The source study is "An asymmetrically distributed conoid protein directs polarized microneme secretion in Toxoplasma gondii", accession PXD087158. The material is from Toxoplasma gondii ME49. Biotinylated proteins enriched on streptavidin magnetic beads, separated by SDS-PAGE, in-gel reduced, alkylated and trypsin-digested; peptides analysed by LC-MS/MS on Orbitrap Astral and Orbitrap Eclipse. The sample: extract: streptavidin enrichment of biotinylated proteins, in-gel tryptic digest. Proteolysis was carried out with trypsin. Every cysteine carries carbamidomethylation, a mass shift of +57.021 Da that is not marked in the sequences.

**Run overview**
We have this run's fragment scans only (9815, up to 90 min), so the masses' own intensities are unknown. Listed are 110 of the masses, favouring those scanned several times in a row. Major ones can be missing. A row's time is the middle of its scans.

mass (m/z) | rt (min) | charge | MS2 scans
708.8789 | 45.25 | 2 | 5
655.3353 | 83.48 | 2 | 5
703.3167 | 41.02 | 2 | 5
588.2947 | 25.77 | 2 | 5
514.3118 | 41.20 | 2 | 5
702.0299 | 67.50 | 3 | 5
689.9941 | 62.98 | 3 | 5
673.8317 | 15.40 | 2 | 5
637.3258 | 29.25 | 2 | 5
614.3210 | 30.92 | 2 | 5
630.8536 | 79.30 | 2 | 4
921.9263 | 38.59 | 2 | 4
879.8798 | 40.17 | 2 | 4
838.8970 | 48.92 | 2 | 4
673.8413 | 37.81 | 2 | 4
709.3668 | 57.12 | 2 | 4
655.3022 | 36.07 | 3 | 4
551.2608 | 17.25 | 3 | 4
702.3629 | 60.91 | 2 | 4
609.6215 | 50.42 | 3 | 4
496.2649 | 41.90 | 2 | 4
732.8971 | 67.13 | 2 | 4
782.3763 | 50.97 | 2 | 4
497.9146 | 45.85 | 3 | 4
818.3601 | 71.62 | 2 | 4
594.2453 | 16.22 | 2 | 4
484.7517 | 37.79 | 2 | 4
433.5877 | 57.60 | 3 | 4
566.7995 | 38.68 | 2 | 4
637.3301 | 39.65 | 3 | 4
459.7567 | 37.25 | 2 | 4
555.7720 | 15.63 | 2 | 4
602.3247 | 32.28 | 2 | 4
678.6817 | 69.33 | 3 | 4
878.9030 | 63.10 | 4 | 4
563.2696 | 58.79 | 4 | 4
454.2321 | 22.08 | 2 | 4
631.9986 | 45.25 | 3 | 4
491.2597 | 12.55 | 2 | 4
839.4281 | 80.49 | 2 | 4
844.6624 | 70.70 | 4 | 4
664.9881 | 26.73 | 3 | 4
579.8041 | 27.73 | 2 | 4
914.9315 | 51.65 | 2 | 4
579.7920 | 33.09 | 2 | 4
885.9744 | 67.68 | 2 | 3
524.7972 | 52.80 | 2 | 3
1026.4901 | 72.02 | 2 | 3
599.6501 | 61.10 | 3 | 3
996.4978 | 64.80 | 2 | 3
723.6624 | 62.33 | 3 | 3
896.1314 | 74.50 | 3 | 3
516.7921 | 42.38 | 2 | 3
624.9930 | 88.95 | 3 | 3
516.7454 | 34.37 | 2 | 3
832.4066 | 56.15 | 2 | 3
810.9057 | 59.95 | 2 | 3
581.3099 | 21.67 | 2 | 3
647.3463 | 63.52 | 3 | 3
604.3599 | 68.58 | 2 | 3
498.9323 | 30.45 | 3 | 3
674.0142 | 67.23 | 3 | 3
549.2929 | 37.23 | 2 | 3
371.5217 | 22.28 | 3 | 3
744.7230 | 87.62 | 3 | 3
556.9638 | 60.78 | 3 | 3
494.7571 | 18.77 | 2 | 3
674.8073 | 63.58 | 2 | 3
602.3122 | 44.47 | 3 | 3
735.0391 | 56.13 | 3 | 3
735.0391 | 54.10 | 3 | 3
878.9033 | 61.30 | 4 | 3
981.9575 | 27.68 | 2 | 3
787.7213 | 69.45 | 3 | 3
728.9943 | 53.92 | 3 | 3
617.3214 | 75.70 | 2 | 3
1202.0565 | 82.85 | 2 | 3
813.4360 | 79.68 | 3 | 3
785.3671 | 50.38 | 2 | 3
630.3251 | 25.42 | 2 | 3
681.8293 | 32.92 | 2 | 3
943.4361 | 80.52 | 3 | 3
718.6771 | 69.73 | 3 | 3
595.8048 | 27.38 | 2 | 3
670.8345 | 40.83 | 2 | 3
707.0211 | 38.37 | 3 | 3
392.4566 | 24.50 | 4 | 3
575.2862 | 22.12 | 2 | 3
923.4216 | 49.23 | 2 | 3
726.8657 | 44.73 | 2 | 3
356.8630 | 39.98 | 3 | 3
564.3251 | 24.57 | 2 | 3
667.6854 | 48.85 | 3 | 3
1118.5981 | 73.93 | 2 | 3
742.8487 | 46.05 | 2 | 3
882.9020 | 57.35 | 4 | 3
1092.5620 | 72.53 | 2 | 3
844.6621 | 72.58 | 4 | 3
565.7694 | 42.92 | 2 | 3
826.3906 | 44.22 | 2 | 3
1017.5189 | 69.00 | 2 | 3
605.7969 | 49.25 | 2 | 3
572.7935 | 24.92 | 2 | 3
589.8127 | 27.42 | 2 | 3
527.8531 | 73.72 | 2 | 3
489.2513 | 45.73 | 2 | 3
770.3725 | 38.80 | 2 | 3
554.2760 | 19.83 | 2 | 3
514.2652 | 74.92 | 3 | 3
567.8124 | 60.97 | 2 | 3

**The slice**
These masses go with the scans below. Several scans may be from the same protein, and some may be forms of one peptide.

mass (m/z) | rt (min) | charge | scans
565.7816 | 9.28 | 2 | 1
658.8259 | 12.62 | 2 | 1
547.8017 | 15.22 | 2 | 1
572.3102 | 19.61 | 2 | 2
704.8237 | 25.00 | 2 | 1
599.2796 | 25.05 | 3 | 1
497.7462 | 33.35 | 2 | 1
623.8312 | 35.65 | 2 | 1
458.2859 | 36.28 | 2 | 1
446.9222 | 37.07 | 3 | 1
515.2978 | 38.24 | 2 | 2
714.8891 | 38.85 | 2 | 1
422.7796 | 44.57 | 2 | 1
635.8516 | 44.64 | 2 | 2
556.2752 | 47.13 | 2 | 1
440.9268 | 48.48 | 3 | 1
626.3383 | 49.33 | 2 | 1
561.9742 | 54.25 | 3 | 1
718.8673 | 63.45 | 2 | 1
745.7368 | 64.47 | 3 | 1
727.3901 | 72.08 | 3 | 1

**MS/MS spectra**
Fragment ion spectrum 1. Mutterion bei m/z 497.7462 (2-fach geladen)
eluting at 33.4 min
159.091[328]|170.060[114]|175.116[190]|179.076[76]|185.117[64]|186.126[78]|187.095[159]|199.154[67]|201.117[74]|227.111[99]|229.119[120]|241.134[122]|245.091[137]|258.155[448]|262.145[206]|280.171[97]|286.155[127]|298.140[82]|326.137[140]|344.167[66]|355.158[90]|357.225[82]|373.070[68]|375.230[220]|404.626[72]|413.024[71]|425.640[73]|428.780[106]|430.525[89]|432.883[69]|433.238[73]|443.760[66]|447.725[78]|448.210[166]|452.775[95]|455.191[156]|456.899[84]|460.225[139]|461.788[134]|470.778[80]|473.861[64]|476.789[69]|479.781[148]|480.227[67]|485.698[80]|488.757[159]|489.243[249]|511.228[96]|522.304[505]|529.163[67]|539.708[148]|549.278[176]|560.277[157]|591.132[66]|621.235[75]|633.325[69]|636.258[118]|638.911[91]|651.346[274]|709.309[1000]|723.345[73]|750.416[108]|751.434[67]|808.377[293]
Leading candidate: EDVEFISR, probability 99%
From: T-complex protein 1 subunit delta (TGME49_272910, A0A125YUI8)
Fragment ions: 175.116 -> y1; 375.230 -> y3; 522.304 -> y4; 651.346 -> y5; 750.416 -> y6; 357.225 -> y3-H2O; 326.137 -> b3-H2O

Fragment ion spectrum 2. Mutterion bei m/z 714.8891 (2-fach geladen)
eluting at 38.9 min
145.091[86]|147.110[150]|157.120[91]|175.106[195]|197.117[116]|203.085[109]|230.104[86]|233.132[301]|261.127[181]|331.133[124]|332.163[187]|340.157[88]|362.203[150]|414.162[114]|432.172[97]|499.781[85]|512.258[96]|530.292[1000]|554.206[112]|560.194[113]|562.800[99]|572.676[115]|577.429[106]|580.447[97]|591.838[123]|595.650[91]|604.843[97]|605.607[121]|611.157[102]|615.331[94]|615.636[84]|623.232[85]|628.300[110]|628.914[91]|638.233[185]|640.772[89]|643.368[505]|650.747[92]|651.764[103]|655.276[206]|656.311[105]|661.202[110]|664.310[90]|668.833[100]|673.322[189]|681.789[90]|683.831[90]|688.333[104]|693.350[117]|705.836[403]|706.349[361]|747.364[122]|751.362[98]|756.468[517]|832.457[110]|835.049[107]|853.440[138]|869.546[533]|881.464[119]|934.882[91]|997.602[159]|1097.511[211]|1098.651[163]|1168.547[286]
Leading candidate: SDQTQLLLPASQK, probability 99%
From: Uncharacterized protein (TGME49_292950, A0A125YMU5)
Fragment ions: 147.110 -> y1; 362.203 -> y3; 530.292 -> y5; 756.468 -> y7; 869.546 -> y8; 997.602 -> y9; 1098.651 -> y10; 432.172 -> b4; 414.162 -> b4-H2O; 881.464 -> b8-H2O

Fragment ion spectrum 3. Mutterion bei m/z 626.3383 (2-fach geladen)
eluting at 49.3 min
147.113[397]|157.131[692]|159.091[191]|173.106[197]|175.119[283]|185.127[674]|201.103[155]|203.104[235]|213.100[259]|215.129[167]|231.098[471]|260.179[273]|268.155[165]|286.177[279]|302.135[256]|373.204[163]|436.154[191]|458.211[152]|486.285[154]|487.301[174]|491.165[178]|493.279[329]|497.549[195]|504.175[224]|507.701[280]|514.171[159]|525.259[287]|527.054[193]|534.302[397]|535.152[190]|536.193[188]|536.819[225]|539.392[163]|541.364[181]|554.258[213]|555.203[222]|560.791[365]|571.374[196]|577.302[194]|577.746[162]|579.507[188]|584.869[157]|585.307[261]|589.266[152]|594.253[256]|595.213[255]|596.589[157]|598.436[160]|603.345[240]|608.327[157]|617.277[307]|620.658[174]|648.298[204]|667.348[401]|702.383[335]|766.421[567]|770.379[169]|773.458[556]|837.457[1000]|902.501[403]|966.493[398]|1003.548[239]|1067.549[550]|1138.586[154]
Leading candidate: LATEAVM[+15.9949]M[+15.9949]ILK, probability 99%
From: T-complex protein 1 subunit delta (TGME49_272910, A0A125YUI8)
Fragment ions: 147.113 -> y1; 667.348 -> y5; 766.421 -> y6; 837.457 -> y7; 966.493 -> y8; 1067.549 -> y9; 1138.586 -> y10; 185.127 -> b2; 286.177 -> b3; 773.458 -> y7-CH4SO; 902.501 -> y8-CH4SO; 1003.548 -> y9-CH4SO; 560.791 -> y10-H2O^2+; 157.131 -> a2; 302.135 -> internal-ATE

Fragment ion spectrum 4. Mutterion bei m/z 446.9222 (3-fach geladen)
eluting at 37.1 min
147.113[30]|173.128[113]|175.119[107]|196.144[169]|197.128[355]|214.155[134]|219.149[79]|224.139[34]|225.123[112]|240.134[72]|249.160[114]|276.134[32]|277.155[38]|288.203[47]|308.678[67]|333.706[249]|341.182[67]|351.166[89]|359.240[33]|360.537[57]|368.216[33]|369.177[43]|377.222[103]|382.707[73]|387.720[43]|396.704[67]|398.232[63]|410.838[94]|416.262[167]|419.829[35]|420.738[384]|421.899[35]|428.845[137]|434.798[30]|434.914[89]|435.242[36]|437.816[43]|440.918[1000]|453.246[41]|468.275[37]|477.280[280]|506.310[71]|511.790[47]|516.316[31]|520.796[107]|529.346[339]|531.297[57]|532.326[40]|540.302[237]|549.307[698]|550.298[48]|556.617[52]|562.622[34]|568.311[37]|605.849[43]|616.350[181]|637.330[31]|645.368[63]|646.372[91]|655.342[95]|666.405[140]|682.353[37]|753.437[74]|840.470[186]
Leading candidate: QLGSLSSHLQLR, probability 99%
From: glutamate--tRNA ligase (TGRH88_067150, A0A7J6K1C9)
Fragment ions: 175.119 -> y1; 288.203 -> y2; 416.262 -> y3; 529.346 -> y4; 666.405 -> y5; 333.706 -> y5^2+; 753.437 -> y6; 377.222 -> y6^2+; 840.470 -> y7; 420.738 -> y7^2+; 477.280 -> y8^2+; 520.796 -> y9^2+; 549.307 -> y10^2+; 605.849 -> y11^2+; 368.216 -> y6-H2O^2+; 468.275 -> y8-H2O^2+; 511.790 -> y9-H2O^2+; 540.302 -> y10-H2O^2+; 224.139 -> b2-H2O; 225.123 -> b2-NH3; 369.177 -> b4-NH3; 568.311 -> b6-H2O; 655.342 -> b7-H2O; 396.704 -> b8-H2O^2+; 453.246 -> b9-H2O^2+; 214.155 -> a2; 440.918 -> precursor-H2O^3+

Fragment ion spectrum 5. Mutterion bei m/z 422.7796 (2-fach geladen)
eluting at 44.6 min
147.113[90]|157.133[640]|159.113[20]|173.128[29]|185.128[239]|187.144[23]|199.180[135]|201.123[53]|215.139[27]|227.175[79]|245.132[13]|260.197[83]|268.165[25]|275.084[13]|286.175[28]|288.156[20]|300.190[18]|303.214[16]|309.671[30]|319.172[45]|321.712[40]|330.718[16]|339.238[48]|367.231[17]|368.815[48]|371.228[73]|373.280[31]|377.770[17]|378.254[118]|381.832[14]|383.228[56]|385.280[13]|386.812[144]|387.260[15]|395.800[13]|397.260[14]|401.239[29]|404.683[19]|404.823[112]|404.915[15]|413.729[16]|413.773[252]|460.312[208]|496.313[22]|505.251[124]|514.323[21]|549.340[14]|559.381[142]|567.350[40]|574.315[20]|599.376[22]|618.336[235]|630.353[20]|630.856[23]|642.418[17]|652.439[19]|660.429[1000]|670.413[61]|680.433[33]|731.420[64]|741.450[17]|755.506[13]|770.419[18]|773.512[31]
Leading candidate: ALTVSLLK, probability 99%
From: Uncharacterized protein (TGME49_292950, A0A125YMU5)
Fragment ions: 147.113 -> y1; 260.197 -> y2; 373.280 -> y3; 460.312 -> y4; 559.381 -> y5; 660.429 -> y6; 330.718 -> y6^2+; 773.512 -> y7; 387.260 -> y7^2+; 185.128 -> b2; 286.175 -> b3; 642.418 -> y6-H2O; 321.712 -> y6-H2O^2+; 755.506 -> y7-H2O; 378.254 -> y7-H2O^2+; 268.165 -> b3-H2O; 367.231 -> b4-H2O; 567.350 -> b6-H2O; 680.433 -> b7-H2O; 157.133 -> a2; 413.773 -> precursor-H2O^2+; 173.128 -> internal-TV-CO; 187.144 -> internal-LT-CO; 199.180 -> internal-LL-CO; 201.123 -> internal-TV; 215.139 -> internal-LT; 227.175 -> internal-LL; 288.156 -> internal-TVS; 300.190 -> internal-VSL; 401.239 -> internal-LTVS

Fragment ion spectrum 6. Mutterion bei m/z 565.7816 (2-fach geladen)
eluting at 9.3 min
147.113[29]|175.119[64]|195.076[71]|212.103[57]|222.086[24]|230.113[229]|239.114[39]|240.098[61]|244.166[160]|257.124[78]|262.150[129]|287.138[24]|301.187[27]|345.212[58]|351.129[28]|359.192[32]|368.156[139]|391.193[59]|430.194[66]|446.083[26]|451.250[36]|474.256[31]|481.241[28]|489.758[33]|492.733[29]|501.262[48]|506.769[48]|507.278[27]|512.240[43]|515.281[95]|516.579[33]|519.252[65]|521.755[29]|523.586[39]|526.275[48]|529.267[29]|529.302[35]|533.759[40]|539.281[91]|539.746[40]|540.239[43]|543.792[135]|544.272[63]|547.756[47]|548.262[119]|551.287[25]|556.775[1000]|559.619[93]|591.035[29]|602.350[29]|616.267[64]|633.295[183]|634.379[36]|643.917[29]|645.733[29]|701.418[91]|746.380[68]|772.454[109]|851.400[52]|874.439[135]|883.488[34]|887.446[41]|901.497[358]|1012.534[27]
Leading candidate: QQQLNQESR, probability 99%
From: Uncharacterized protein (TGME49_292950, A0A125YMU5)
Fragment ions: 175.119 -> y1; 262.150 -> y2; 391.193 -> y3; 519.252 -> y4; 633.295 -> y5; 746.380 -> y6; 874.439 -> y7; 257.124 -> b2; 616.267 -> y5-NH3; 239.114 -> b2-H2O; 240.098 -> b2-NH3; 368.156 -> b3-NH3; 481.241 -> b4-NH3; 851.400 -> b7-H2O; 556.775 -> precursor-H2O^2+
Probable second peptide in the scan: TQEAVKETPK/2 at m/z 565.81, with 147.113 -> y1; 230.113 -> b2; 244.166 -> y2; 345.212 -> y3; 430.194 -> b4; 474.256 -> y4; 602.350 -> y5; 701.418 -> y6; 772.454 -> y7; 887.446 -> b8; 901.497 -> y8

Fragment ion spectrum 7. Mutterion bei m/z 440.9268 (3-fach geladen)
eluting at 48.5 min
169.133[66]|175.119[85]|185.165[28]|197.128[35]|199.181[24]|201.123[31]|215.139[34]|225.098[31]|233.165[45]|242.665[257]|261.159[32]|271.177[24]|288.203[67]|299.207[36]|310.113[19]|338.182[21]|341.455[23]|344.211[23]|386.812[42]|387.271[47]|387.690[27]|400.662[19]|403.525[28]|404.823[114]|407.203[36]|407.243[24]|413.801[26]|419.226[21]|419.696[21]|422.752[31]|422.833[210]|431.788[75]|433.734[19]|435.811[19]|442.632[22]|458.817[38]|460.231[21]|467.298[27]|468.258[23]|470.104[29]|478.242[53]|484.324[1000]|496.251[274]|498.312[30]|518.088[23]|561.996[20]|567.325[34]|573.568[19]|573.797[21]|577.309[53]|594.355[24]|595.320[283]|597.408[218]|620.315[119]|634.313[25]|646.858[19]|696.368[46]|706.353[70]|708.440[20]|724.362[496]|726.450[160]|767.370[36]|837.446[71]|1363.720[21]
Leading candidate: HSISAVELPVLR, probability 99%
From: Uncharacterized protein (TGME49_292950, A0A125YMU5)
Fragment ions: 175.119 -> y1; 288.203 -> y2; 387.271 -> y3; 484.324 -> y4; 242.665 -> y4^2+; 597.408 -> y5; 299.207 -> y5^2+; 726.450 -> y6; 225.098 -> b2; 338.182 -> b3; 496.251 -> b5; 595.320 -> b6; 724.362 -> b7; 837.446 -> b8; 419.226 -> b8^2+; 271.177 -> y2-NH3; 467.298 -> y4-NH3; 708.440 -> y6-H2O; 407.203 -> b4-H2O; 478.242 -> b5-H2O; 577.309 -> b6-H2O; 706.353 -> b7-H2O; 468.258 -> a5; 567.325 -> a6; 696.368 -> a7; 169.133 -> internal-PV-CO; 197.128 -> internal-PV; 201.123 -> internal-SI

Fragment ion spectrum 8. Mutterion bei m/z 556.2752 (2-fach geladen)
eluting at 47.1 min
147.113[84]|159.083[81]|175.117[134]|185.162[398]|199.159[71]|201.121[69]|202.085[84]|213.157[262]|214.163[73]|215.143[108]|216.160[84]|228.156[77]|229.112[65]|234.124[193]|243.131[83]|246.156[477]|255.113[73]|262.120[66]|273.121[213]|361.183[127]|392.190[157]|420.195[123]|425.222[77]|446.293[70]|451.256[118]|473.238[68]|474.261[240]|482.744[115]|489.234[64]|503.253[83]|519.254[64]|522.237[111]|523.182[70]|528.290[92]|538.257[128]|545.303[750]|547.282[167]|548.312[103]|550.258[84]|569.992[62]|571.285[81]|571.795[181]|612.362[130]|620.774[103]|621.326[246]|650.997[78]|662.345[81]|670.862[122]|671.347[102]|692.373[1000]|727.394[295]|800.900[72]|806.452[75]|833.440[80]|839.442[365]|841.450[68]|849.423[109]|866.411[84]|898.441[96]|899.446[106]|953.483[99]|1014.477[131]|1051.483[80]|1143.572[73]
Leading candidate: SANFFPTAEK, probability 99%
From: Uncharacterized protein (TGME49_286170, S8GGR6)
Fragment ions: 147.113 -> y1; 545.303 -> y5; 692.373 -> y6; 839.442 -> y7; 953.483 -> y8; 273.121 -> b3; 420.195 -> b4; 255.113 -> b3-H2O; 547.282 -> precursor-H2O^2+

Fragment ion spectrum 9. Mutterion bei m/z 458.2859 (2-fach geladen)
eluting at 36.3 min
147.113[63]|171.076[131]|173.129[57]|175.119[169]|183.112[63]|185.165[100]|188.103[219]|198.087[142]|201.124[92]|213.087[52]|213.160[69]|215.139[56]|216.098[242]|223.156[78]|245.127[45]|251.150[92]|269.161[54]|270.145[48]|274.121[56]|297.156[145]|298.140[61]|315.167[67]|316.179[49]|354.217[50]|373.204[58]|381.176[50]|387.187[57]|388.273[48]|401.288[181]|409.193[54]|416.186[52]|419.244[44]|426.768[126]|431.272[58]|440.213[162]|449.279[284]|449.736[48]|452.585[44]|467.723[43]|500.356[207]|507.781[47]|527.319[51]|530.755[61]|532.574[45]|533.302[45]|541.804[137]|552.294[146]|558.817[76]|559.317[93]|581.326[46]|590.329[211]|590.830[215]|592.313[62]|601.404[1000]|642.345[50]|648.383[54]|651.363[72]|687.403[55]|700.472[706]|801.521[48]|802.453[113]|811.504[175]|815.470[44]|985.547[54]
Leading candidate: NTVTVLLR, probability 99%
From: T-complex protein 1 subunit delta (TGME49_272910, A0A125YUI8)
Fragment ions: 175.119 -> y1; 401.288 -> y3; 500.356 -> y4; 601.404 -> y5; 700.472 -> y6; 801.521 -> y7; 216.098 -> b2; 315.167 -> b3; 198.087 -> b2-H2O; 297.156 -> b3-H2O; 298.140 -> b3-NH3; 188.103 -> a2; 449.279 -> precursor-H2O^2+; 173.129 -> internal-TV-CO; 183.112 -> internal-TV-H2O; 185.165 -> internal-VL-CO; 201.124 -> internal-TV; 213.160 -> internal-VL

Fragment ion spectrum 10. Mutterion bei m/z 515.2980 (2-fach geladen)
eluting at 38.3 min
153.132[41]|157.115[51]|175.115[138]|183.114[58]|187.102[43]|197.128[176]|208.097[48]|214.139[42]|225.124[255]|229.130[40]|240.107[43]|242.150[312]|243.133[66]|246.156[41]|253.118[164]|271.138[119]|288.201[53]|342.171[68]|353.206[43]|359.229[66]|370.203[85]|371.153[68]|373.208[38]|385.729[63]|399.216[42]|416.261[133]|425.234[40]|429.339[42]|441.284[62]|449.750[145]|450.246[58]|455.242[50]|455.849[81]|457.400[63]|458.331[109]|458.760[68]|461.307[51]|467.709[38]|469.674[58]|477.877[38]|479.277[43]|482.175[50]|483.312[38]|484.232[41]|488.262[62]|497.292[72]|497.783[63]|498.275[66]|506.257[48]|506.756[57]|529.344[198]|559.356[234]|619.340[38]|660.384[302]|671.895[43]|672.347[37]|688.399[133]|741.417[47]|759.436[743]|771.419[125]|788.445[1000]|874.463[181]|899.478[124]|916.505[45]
Leading candidate: LQQMLQLR, probability 99%
From: Uncharacterized protein (TGME49_292950, A0A125YMU5)
Fragment ions: 175.115 -> y1; 288.201 -> y2; 416.261 -> y3; 529.344 -> y4; 660.384 -> y5; 788.445 -> y6; 916.505 -> y7; 458.760 -> y7^2+; 242.150 -> b2; 370.203 -> b3; 771.419 -> y6-NH3; 899.478 -> y7-NH3; 450.246 -> y7-NH3^2+; 225.124 -> b2-NH3

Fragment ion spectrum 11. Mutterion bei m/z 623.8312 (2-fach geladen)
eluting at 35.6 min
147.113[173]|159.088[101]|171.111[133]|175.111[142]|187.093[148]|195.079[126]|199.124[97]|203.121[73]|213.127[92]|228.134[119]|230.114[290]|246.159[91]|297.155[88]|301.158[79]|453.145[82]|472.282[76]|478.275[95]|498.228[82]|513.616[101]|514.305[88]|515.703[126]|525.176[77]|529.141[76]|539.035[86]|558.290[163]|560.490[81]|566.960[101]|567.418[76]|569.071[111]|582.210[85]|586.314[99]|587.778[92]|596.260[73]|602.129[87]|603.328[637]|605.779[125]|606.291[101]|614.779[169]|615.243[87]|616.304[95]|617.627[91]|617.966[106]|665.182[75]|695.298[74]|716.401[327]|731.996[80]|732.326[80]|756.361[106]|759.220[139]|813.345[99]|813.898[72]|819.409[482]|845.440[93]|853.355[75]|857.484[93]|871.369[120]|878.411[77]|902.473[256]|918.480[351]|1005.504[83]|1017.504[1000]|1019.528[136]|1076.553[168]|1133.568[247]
Leading candidate: LGGTVDESELVK, probability 99%
From: T-complex protein 1 subunit delta (TGME49_272910, A0A125YUI8)
Fragment ions: 147.113 -> y1; 819.409 -> y7; 918.480 -> y8; 1019.528 -> y9; 1076.553 -> y10; 1133.568 -> y11; 171.111 -> b2; 228.134 -> b3

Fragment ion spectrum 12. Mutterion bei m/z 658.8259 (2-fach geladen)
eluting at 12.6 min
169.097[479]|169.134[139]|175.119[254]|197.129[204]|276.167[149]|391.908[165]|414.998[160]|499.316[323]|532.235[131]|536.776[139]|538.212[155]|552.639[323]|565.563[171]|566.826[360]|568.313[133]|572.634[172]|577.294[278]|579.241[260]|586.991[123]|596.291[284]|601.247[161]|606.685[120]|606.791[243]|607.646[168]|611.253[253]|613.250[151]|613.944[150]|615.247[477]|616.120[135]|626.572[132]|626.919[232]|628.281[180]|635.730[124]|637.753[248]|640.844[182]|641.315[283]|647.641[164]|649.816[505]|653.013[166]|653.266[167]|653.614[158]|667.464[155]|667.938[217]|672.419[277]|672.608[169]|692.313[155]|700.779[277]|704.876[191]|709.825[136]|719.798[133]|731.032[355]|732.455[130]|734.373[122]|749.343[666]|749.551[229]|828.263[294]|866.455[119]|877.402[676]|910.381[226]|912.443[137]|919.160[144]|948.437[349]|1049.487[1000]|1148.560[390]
Leading candidate: APVTAQGDTAETR, probability 99%
From: Uncharacterized protein (TGME49_292950, A0A125YMU5)
Fragment ions: 175.119 -> y1; 276.167 -> y2; 577.294 -> y5; 749.343 -> y7; 877.402 -> y8; 948.437 -> y9; 1049.487 -> y10; 1148.560 -> y11; 169.097 -> b2; 568.313 -> b6; 912.443 -> b10; 649.816 -> precursor-H2O^2+

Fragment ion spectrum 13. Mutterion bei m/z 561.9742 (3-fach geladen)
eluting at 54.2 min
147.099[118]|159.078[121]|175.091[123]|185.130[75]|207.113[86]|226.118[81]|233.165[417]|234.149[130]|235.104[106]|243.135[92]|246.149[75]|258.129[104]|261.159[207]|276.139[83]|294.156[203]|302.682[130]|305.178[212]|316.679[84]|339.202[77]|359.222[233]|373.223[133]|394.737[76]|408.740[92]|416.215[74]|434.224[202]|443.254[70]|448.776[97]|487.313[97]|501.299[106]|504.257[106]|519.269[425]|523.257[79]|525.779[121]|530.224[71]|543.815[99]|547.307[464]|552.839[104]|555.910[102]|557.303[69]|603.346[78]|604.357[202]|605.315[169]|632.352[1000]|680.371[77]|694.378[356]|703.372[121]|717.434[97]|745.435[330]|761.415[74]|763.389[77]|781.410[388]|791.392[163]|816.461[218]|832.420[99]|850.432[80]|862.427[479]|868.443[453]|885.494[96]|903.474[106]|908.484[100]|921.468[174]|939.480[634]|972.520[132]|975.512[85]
Leading candidate: GVHPQLIASSFLEASK, probability 99%
From: T-complex protein 1 subunit delta (TGME49_272910, A0A125YUI8)
Fragment ions: 305.178 -> y3; 434.224 -> y4; 547.307 -> y5; 694.378 -> y6; 781.410 -> y7; 868.443 -> y8; 939.480 -> y9; 294.156 -> b3; 519.269 -> b5; 632.352 -> b6; 316.679 -> b6^2+; 745.435 -> b7; 373.223 -> b7^2+; 408.740 -> b8^2+; 416.215 -> y4-H2O; 850.432 -> y8-H2O; 921.468 -> y9-H2O; 885.494 -> b9-H2O; 443.254 -> b9-H2O^2+; 972.520 -> b10-H2O; 604.357 -> a6; 185.130 -> internal-IA; 226.118 -> internal-PQ; 233.165 -> internal-FL-CO; 243.135 -> internal-LE; 261.159 -> internal-FL; 339.202 -> internal-PQL

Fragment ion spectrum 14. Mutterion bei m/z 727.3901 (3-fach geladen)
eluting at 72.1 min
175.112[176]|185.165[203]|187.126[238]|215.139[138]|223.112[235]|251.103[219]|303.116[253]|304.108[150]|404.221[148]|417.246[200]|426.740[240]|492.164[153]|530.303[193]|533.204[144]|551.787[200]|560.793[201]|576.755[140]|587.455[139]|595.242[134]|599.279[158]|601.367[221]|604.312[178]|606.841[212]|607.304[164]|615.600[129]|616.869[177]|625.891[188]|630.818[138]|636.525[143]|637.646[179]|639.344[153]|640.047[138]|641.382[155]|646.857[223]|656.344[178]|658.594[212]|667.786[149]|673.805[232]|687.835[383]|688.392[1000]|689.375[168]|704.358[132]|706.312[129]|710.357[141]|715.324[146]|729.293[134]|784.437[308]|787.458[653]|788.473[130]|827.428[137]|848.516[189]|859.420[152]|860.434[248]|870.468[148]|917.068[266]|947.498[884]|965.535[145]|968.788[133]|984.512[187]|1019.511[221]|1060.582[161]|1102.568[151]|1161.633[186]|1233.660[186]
Leading candidate: YSPQHPPLVTLCVSALLER, probability 99%
From: glutamate--tRNA ligase (TGRH88_067150, A0A7J6K1C9)
Fragment ions: 417.246 -> y3; 601.367 -> y5; 688.392 -> y6; 787.458 -> y7; 947.498 -> y8; 1060.582 -> y9; 1161.633 -> y10; 784.437 -> y14^2+; 965.535 -> y17^2+; 251.103 -> b2; 560.793 -> b10^2+; 1233.660 -> b11; 1102.568 -> b10-H2O; 551.787 -> b10-H2O^2+; 223.112 -> a2

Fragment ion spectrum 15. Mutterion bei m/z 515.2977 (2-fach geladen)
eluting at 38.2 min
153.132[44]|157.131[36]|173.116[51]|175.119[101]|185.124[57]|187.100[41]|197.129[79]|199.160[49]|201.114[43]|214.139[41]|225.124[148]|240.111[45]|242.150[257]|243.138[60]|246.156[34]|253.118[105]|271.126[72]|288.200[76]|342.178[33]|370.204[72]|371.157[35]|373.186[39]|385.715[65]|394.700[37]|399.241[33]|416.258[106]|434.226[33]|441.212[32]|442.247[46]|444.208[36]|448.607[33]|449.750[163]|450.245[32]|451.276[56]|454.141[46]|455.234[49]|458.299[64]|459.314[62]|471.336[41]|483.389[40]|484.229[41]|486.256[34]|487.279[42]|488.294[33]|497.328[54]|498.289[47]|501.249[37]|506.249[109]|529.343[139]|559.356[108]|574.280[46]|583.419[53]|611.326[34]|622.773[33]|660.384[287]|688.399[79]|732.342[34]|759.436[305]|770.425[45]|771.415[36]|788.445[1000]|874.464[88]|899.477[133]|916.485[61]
Same precursor as scan 10 and at about the same time. Recurring here: scan 10's b2, b3, y1, y2, y3, y4, y5 and y6.
Leading candidate: LQQMLQLR, probability 99%
From: Uncharacterized protein (TGME49_292950, A0A125YMU5)
Fragment ions: 175.119 -> y1; 288.200 -> y2; 416.258 -> y3; 529.343 -> y4; 660.384 -> y5; 788.445 -> y6; 242.150 -> b2; 370.204 -> b3; 501.249 -> b4; 399.241 -> y3-NH3; 771.415 -> y6-NH3; 899.477 -> y7-NH3; 450.245 -> y7-NH3^2+; 225.124 -> b2-NH3; 484.229 -> b4-NH3

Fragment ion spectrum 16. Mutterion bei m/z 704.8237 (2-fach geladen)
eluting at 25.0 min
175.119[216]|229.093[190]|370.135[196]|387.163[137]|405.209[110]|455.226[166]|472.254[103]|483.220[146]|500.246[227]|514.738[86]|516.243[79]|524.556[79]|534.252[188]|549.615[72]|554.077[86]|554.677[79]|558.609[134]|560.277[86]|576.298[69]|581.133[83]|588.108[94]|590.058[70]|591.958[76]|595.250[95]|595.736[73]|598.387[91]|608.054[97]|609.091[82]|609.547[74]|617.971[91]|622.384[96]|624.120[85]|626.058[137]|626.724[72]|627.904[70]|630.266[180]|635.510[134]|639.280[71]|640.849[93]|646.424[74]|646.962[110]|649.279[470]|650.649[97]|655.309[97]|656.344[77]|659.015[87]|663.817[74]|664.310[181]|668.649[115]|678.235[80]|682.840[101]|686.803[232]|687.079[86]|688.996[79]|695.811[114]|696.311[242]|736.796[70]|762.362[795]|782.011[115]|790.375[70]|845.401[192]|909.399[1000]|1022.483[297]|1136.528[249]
Leading candidate: ASNNLM[+15.9949]LDETER, probability 99%
From: T-complex protein 1 subunit delta (TGME49_272910, A0A125YUI8)
Fragment ions: 175.119 -> y1; 405.209 -> y3; 534.252 -> y4; 649.279 -> y5; 762.362 -> y6; 909.399 -> y7; 1022.483 -> y8; 1136.528 -> y9; 387.163 -> b4; 500.246 -> b5; 516.243 -> y4-H2O; 845.401 -> y7-CH4SO; 370.135 -> b4-NH3; 483.220 -> b5-NH3; 472.254 -> a5; 695.811 -> precursor-H2O^2+; 696.311 -> precursor-NH3^2+; 229.093 -> internal-NN

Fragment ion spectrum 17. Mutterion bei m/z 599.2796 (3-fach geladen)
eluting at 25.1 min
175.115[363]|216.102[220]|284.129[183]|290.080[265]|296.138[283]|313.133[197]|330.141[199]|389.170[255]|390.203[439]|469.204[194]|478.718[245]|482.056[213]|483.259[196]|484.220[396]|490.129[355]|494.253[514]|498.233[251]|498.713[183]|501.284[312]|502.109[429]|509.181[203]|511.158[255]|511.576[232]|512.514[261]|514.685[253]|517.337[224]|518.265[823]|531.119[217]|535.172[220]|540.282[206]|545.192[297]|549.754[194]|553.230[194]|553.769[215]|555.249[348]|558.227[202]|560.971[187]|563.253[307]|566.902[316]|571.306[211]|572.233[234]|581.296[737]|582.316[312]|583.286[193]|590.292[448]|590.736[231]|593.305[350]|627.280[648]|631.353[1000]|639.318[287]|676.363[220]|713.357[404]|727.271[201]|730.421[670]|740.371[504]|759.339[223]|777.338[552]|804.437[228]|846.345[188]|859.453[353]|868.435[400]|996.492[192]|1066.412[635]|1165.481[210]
Leading candidate: HPVCPADCEVLQSQR, probability 99%
From: Uncharacterized protein (TGME49_292950, A0A125YMU5)
Fragment ions: 390.203 -> y3; 518.265 -> y4; 631.353 -> y5; 730.421 -> y6; 859.453 -> y7; 296.138 -> b5^2+; 777.338 -> b7; 389.170 -> b7^2+; 1066.412 -> b9; 1165.481 -> b10; 759.339 -> b7-H2O

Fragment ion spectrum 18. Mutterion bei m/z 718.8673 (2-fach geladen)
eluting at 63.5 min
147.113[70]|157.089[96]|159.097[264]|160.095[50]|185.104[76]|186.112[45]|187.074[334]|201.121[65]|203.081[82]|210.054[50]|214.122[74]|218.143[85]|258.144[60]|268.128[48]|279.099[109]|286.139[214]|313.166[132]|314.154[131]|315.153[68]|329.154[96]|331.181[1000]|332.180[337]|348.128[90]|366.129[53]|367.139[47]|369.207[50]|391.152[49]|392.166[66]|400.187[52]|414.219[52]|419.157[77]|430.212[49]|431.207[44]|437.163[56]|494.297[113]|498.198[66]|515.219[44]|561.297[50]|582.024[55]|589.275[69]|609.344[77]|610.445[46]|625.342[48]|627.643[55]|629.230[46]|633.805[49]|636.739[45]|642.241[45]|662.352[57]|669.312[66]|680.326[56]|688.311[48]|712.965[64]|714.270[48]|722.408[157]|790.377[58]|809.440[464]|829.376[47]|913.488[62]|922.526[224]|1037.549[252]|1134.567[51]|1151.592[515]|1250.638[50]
Leading candidate: DAVNDLSLDYLAK, probability 99%
From: T-complex protein 1 subunit delta (TGME49_272910, A0A125YUI8)
Fragment ions: 147.113 -> y1; 494.297 -> y4; 722.408 -> y6; 809.440 -> y7; 922.526 -> y8; 1037.549 -> y9; 1151.592 -> y10; 187.074 -> b2; 286.139 -> b3; 400.187 -> b4; 201.121 -> y2-NH3; 1134.567 -> y10-NH3; 268.128 -> b3-H2O; 258.144 -> a3

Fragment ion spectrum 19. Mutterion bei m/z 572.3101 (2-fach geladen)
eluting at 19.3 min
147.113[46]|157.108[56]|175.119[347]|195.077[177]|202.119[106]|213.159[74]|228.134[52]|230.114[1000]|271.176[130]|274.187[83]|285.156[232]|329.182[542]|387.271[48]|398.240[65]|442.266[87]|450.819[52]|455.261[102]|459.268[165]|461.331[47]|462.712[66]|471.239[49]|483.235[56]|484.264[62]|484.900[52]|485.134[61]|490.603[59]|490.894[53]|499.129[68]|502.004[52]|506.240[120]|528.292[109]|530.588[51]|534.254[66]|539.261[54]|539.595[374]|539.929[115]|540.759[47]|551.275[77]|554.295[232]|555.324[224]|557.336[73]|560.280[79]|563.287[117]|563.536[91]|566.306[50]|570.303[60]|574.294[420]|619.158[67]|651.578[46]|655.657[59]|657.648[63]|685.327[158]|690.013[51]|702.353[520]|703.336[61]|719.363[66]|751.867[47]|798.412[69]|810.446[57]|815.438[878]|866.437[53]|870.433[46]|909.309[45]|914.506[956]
Leading candidate: TQVLQN[+0.9840]GQVR, probability 99%
From: Uncharacterized protein (TGME49_292950, A0A125YMU5)
Fragment ions: 175.119 -> y1; 274.187 -> y2; 459.268 -> y4; 574.294 -> y5; 702.353 -> y6; 815.438 -> y7; 914.506 -> y8; 230.114 -> b2; 329.182 -> b3; 442.266 -> b4; 870.433 -> b8; 157.108 -> y1-H2O; 685.327 -> y6-NH3; 798.412 -> y7-NH3; 202.119 -> a2; 213.159 -> internal-VL; 228.134 -> internal-QV; 285.156 -> internal-GQV

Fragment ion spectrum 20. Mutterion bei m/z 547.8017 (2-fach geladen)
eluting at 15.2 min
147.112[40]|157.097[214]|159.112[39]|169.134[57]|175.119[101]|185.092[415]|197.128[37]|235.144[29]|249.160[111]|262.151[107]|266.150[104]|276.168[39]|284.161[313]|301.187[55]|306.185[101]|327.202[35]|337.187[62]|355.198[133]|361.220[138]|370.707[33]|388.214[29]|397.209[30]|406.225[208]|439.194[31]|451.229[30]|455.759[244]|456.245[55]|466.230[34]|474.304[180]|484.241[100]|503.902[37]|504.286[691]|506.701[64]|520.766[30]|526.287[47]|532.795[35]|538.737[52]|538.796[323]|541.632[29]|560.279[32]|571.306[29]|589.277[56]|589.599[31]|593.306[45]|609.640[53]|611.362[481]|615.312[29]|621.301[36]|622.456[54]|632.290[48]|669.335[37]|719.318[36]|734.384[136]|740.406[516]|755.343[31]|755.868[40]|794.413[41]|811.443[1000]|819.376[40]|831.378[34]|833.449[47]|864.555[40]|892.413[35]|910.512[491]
Leading candidate: SPVAEHIVSR, probability 99%
From: Uncharacterized protein (TGME49_292950, A0A125YMU5)
Fragment ions: 175.119 -> y1; 262.151 -> y2; 361.220 -> y3; 474.304 -> y4; 611.362 -> y5; 306.185 -> y5^2+; 740.406 -> y6; 370.707 -> y6^2+; 811.443 -> y7; 406.225 -> y7^2+; 910.512 -> y8; 455.759 -> y8^2+; 504.286 -> y9^2+; 185.092 -> b2; 284.161 -> b3; 355.198 -> b4; 484.241 -> b5; 621.301 -> b6; 734.384 -> b7; 833.449 -> b8; 794.413 -> y7-NH3; 266.150 -> b3-H2O; 337.187 -> b4-H2O; 466.230 -> b5-H2O; 157.097 -> a2; 327.202 -> a4; 456.245 -> a5; 593.306 -> a6; 538.796 -> precursor-H2O^2+; 169.134 -> internal-PV-CO; 197.128 -> internal-PV; 397.209 -> internal-PVAE; 451.229 -> internal-AEHI

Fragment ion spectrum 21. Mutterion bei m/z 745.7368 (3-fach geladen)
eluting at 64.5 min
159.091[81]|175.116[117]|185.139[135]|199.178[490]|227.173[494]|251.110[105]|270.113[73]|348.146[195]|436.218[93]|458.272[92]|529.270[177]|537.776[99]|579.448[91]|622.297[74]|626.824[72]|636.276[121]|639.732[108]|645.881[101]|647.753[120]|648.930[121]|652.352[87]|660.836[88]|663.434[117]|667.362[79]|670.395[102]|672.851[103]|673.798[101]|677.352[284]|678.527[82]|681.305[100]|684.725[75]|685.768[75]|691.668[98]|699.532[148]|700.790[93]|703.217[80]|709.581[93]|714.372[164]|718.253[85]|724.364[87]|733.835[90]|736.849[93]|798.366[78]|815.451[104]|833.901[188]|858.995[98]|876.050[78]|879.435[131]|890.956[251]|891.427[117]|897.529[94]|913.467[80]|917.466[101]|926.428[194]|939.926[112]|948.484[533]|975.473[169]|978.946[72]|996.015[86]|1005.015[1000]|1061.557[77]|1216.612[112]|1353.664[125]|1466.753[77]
Leading candidate: LLLDNTVLHQLCTGQASPVR, probability 99%
From: Uncharacterized protein (TGME49_292950, A0A125YMU5)
Fragment ions: 175.116 -> y1; 458.272 -> y4; 815.451 -> y8; 975.473 -> y9; 1216.612 -> y11; 1353.664 -> y12; 1466.753 -> y13; 890.956 -> y16^2+; 948.484 -> y17^2+; 1005.015 -> y18^2+; 1061.557 -> y19^2+; 227.173 -> b2; 996.015 -> y18-H2O^2+; 199.178 -> a2

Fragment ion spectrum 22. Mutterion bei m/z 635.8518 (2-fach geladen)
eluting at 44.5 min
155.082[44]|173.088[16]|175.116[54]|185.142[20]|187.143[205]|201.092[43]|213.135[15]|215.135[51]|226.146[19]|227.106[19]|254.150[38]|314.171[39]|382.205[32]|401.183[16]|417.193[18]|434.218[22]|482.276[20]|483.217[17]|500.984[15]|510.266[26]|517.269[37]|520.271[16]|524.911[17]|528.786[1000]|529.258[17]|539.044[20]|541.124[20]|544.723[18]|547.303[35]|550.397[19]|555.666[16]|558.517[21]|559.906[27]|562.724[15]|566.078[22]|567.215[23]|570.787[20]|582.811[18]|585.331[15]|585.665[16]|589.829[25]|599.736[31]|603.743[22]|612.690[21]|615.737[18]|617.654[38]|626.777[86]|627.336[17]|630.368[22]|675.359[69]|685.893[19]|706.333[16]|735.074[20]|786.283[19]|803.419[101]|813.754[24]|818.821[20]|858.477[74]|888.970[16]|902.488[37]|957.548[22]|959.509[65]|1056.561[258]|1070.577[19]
Leading candidate: TLPGVQQLCVR, probability 99%
From: T-complex protein 1 subunit delta (TGME49_272910, A0A125YUI8)
Fragment ions: 175.116 -> y1; 434.218 -> y3; 547.303 -> y4; 675.359 -> y5; 803.419 -> y6; 902.488 -> y7; 959.509 -> y8; 1056.561 -> y9; 528.786 -> y9^2+; 585.331 -> y10^2+; 417.193 -> y3-NH3; 520.271 -> y9-NH3^2+; 187.143 -> a2; 627.336 -> precursor-NH3^2+; 155.082 -> internal-PG; 254.150 -> internal-PGV; 510.266 -> internal-PGVQQ

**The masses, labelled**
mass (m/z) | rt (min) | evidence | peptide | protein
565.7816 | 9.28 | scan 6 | QQQLNQESR | Uncharacterized protein (A0A125YMU5)
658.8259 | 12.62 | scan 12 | APVTAQGDTAETR | Uncharacterized protein (A0A125YMU5)
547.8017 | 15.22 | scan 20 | SPVAEHIVSR | Uncharacterized protein (A0A125YMU5)
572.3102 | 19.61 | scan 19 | TQVLQN[+0.9840]GQVR | Uncharacterized protein (A0A125YMU5)
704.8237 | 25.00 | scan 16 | ASNNLM[+15.9949]LDETER | T-complex protein 1 subunit delta (A0A125YUI8)
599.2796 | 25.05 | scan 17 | HPVCPADCEVLQSQR | Uncharacterized protein (A0A125YMU5)
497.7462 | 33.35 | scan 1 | EDVEFISR | T-complex protein 1 subunit delta (A0A125YUI8)
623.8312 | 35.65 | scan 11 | LGGTVDESELVK | T-complex protein 1 subunit delta (A0A125YUI8)
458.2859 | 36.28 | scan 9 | NTVTVLLR | T-complex protein 1 subunit delta (A0A125YUI8)
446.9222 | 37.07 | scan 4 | QLGSLSSHLQLR | glutamate--tRNA ligase (A0A7J6K1C9)
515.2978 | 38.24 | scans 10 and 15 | LQQMLQLR | Uncharacterized protein (A0A125YMU5)
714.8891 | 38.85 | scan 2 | SDQTQLLLPASQK | Uncharacterized protein (A0A125YMU5)
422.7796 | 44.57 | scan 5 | ALTVSLLK | Uncharacterized protein (A0A125YMU5)
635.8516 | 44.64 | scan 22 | TLPGVQQLCVR | T-complex protein 1 subunit delta (A0A125YUI8)
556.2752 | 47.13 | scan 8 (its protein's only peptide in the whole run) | SANFFPTAEK | Uncharacterized protein (S8GGR6) (rests on one peptide)
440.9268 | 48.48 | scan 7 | HSISAVELPVLR | Uncharacterized protein (A0A125YMU5)
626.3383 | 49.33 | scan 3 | LATEAVM[+15.9949]M[+15.9949]ILK | T-complex protein 1 subunit delta (A0A125YUI8)
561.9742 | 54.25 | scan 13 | GVHPQLIASSFLEASK | T-complex protein 1 subunit delta (A0A125YUI8)
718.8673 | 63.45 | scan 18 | DAVNDLSLDYLAK | T-complex protein 1 subunit delta (A0A125YUI8)
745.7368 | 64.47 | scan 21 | LLLDNTVLHQLCTGQASPVR | Uncharacterized protein (A0A125YMU5)
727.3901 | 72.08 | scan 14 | YSPQHPPLVTLCVSALLER | glutamate--tRNA ligase (A0A7J6K1C9)

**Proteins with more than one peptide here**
- Scans 1, 3, 9, 11, 13, 16, 18 and 22: 8 peptides of T-complex protein 1 subunit delta (TGME49_272910, A0A125YUI8). These scans cover residues 127-142, 215-226, 311-323, 335-342, 387-406, 445-455 and 524-534 of its 542 residues.
- Scans 2, 5, 6, 7, 10, 12, 15, 17, 19, 20 and 21: 10 peptides of Uncharacterized protein (TGME49_292950, A0A125YMU5). These scans cover residues 58-74, 112-126, 225-234, 692-699, 758-770, 870-889, 1239-1260 and 1707-1719 of its 1979 residues.
- Scans 4 and 14: 2 peptides of glutamate--tRNA ligase (TGRH88_067150, A0A7J6K1C9). These scans cover residues 6-24 and 110-121 of its 774 residues.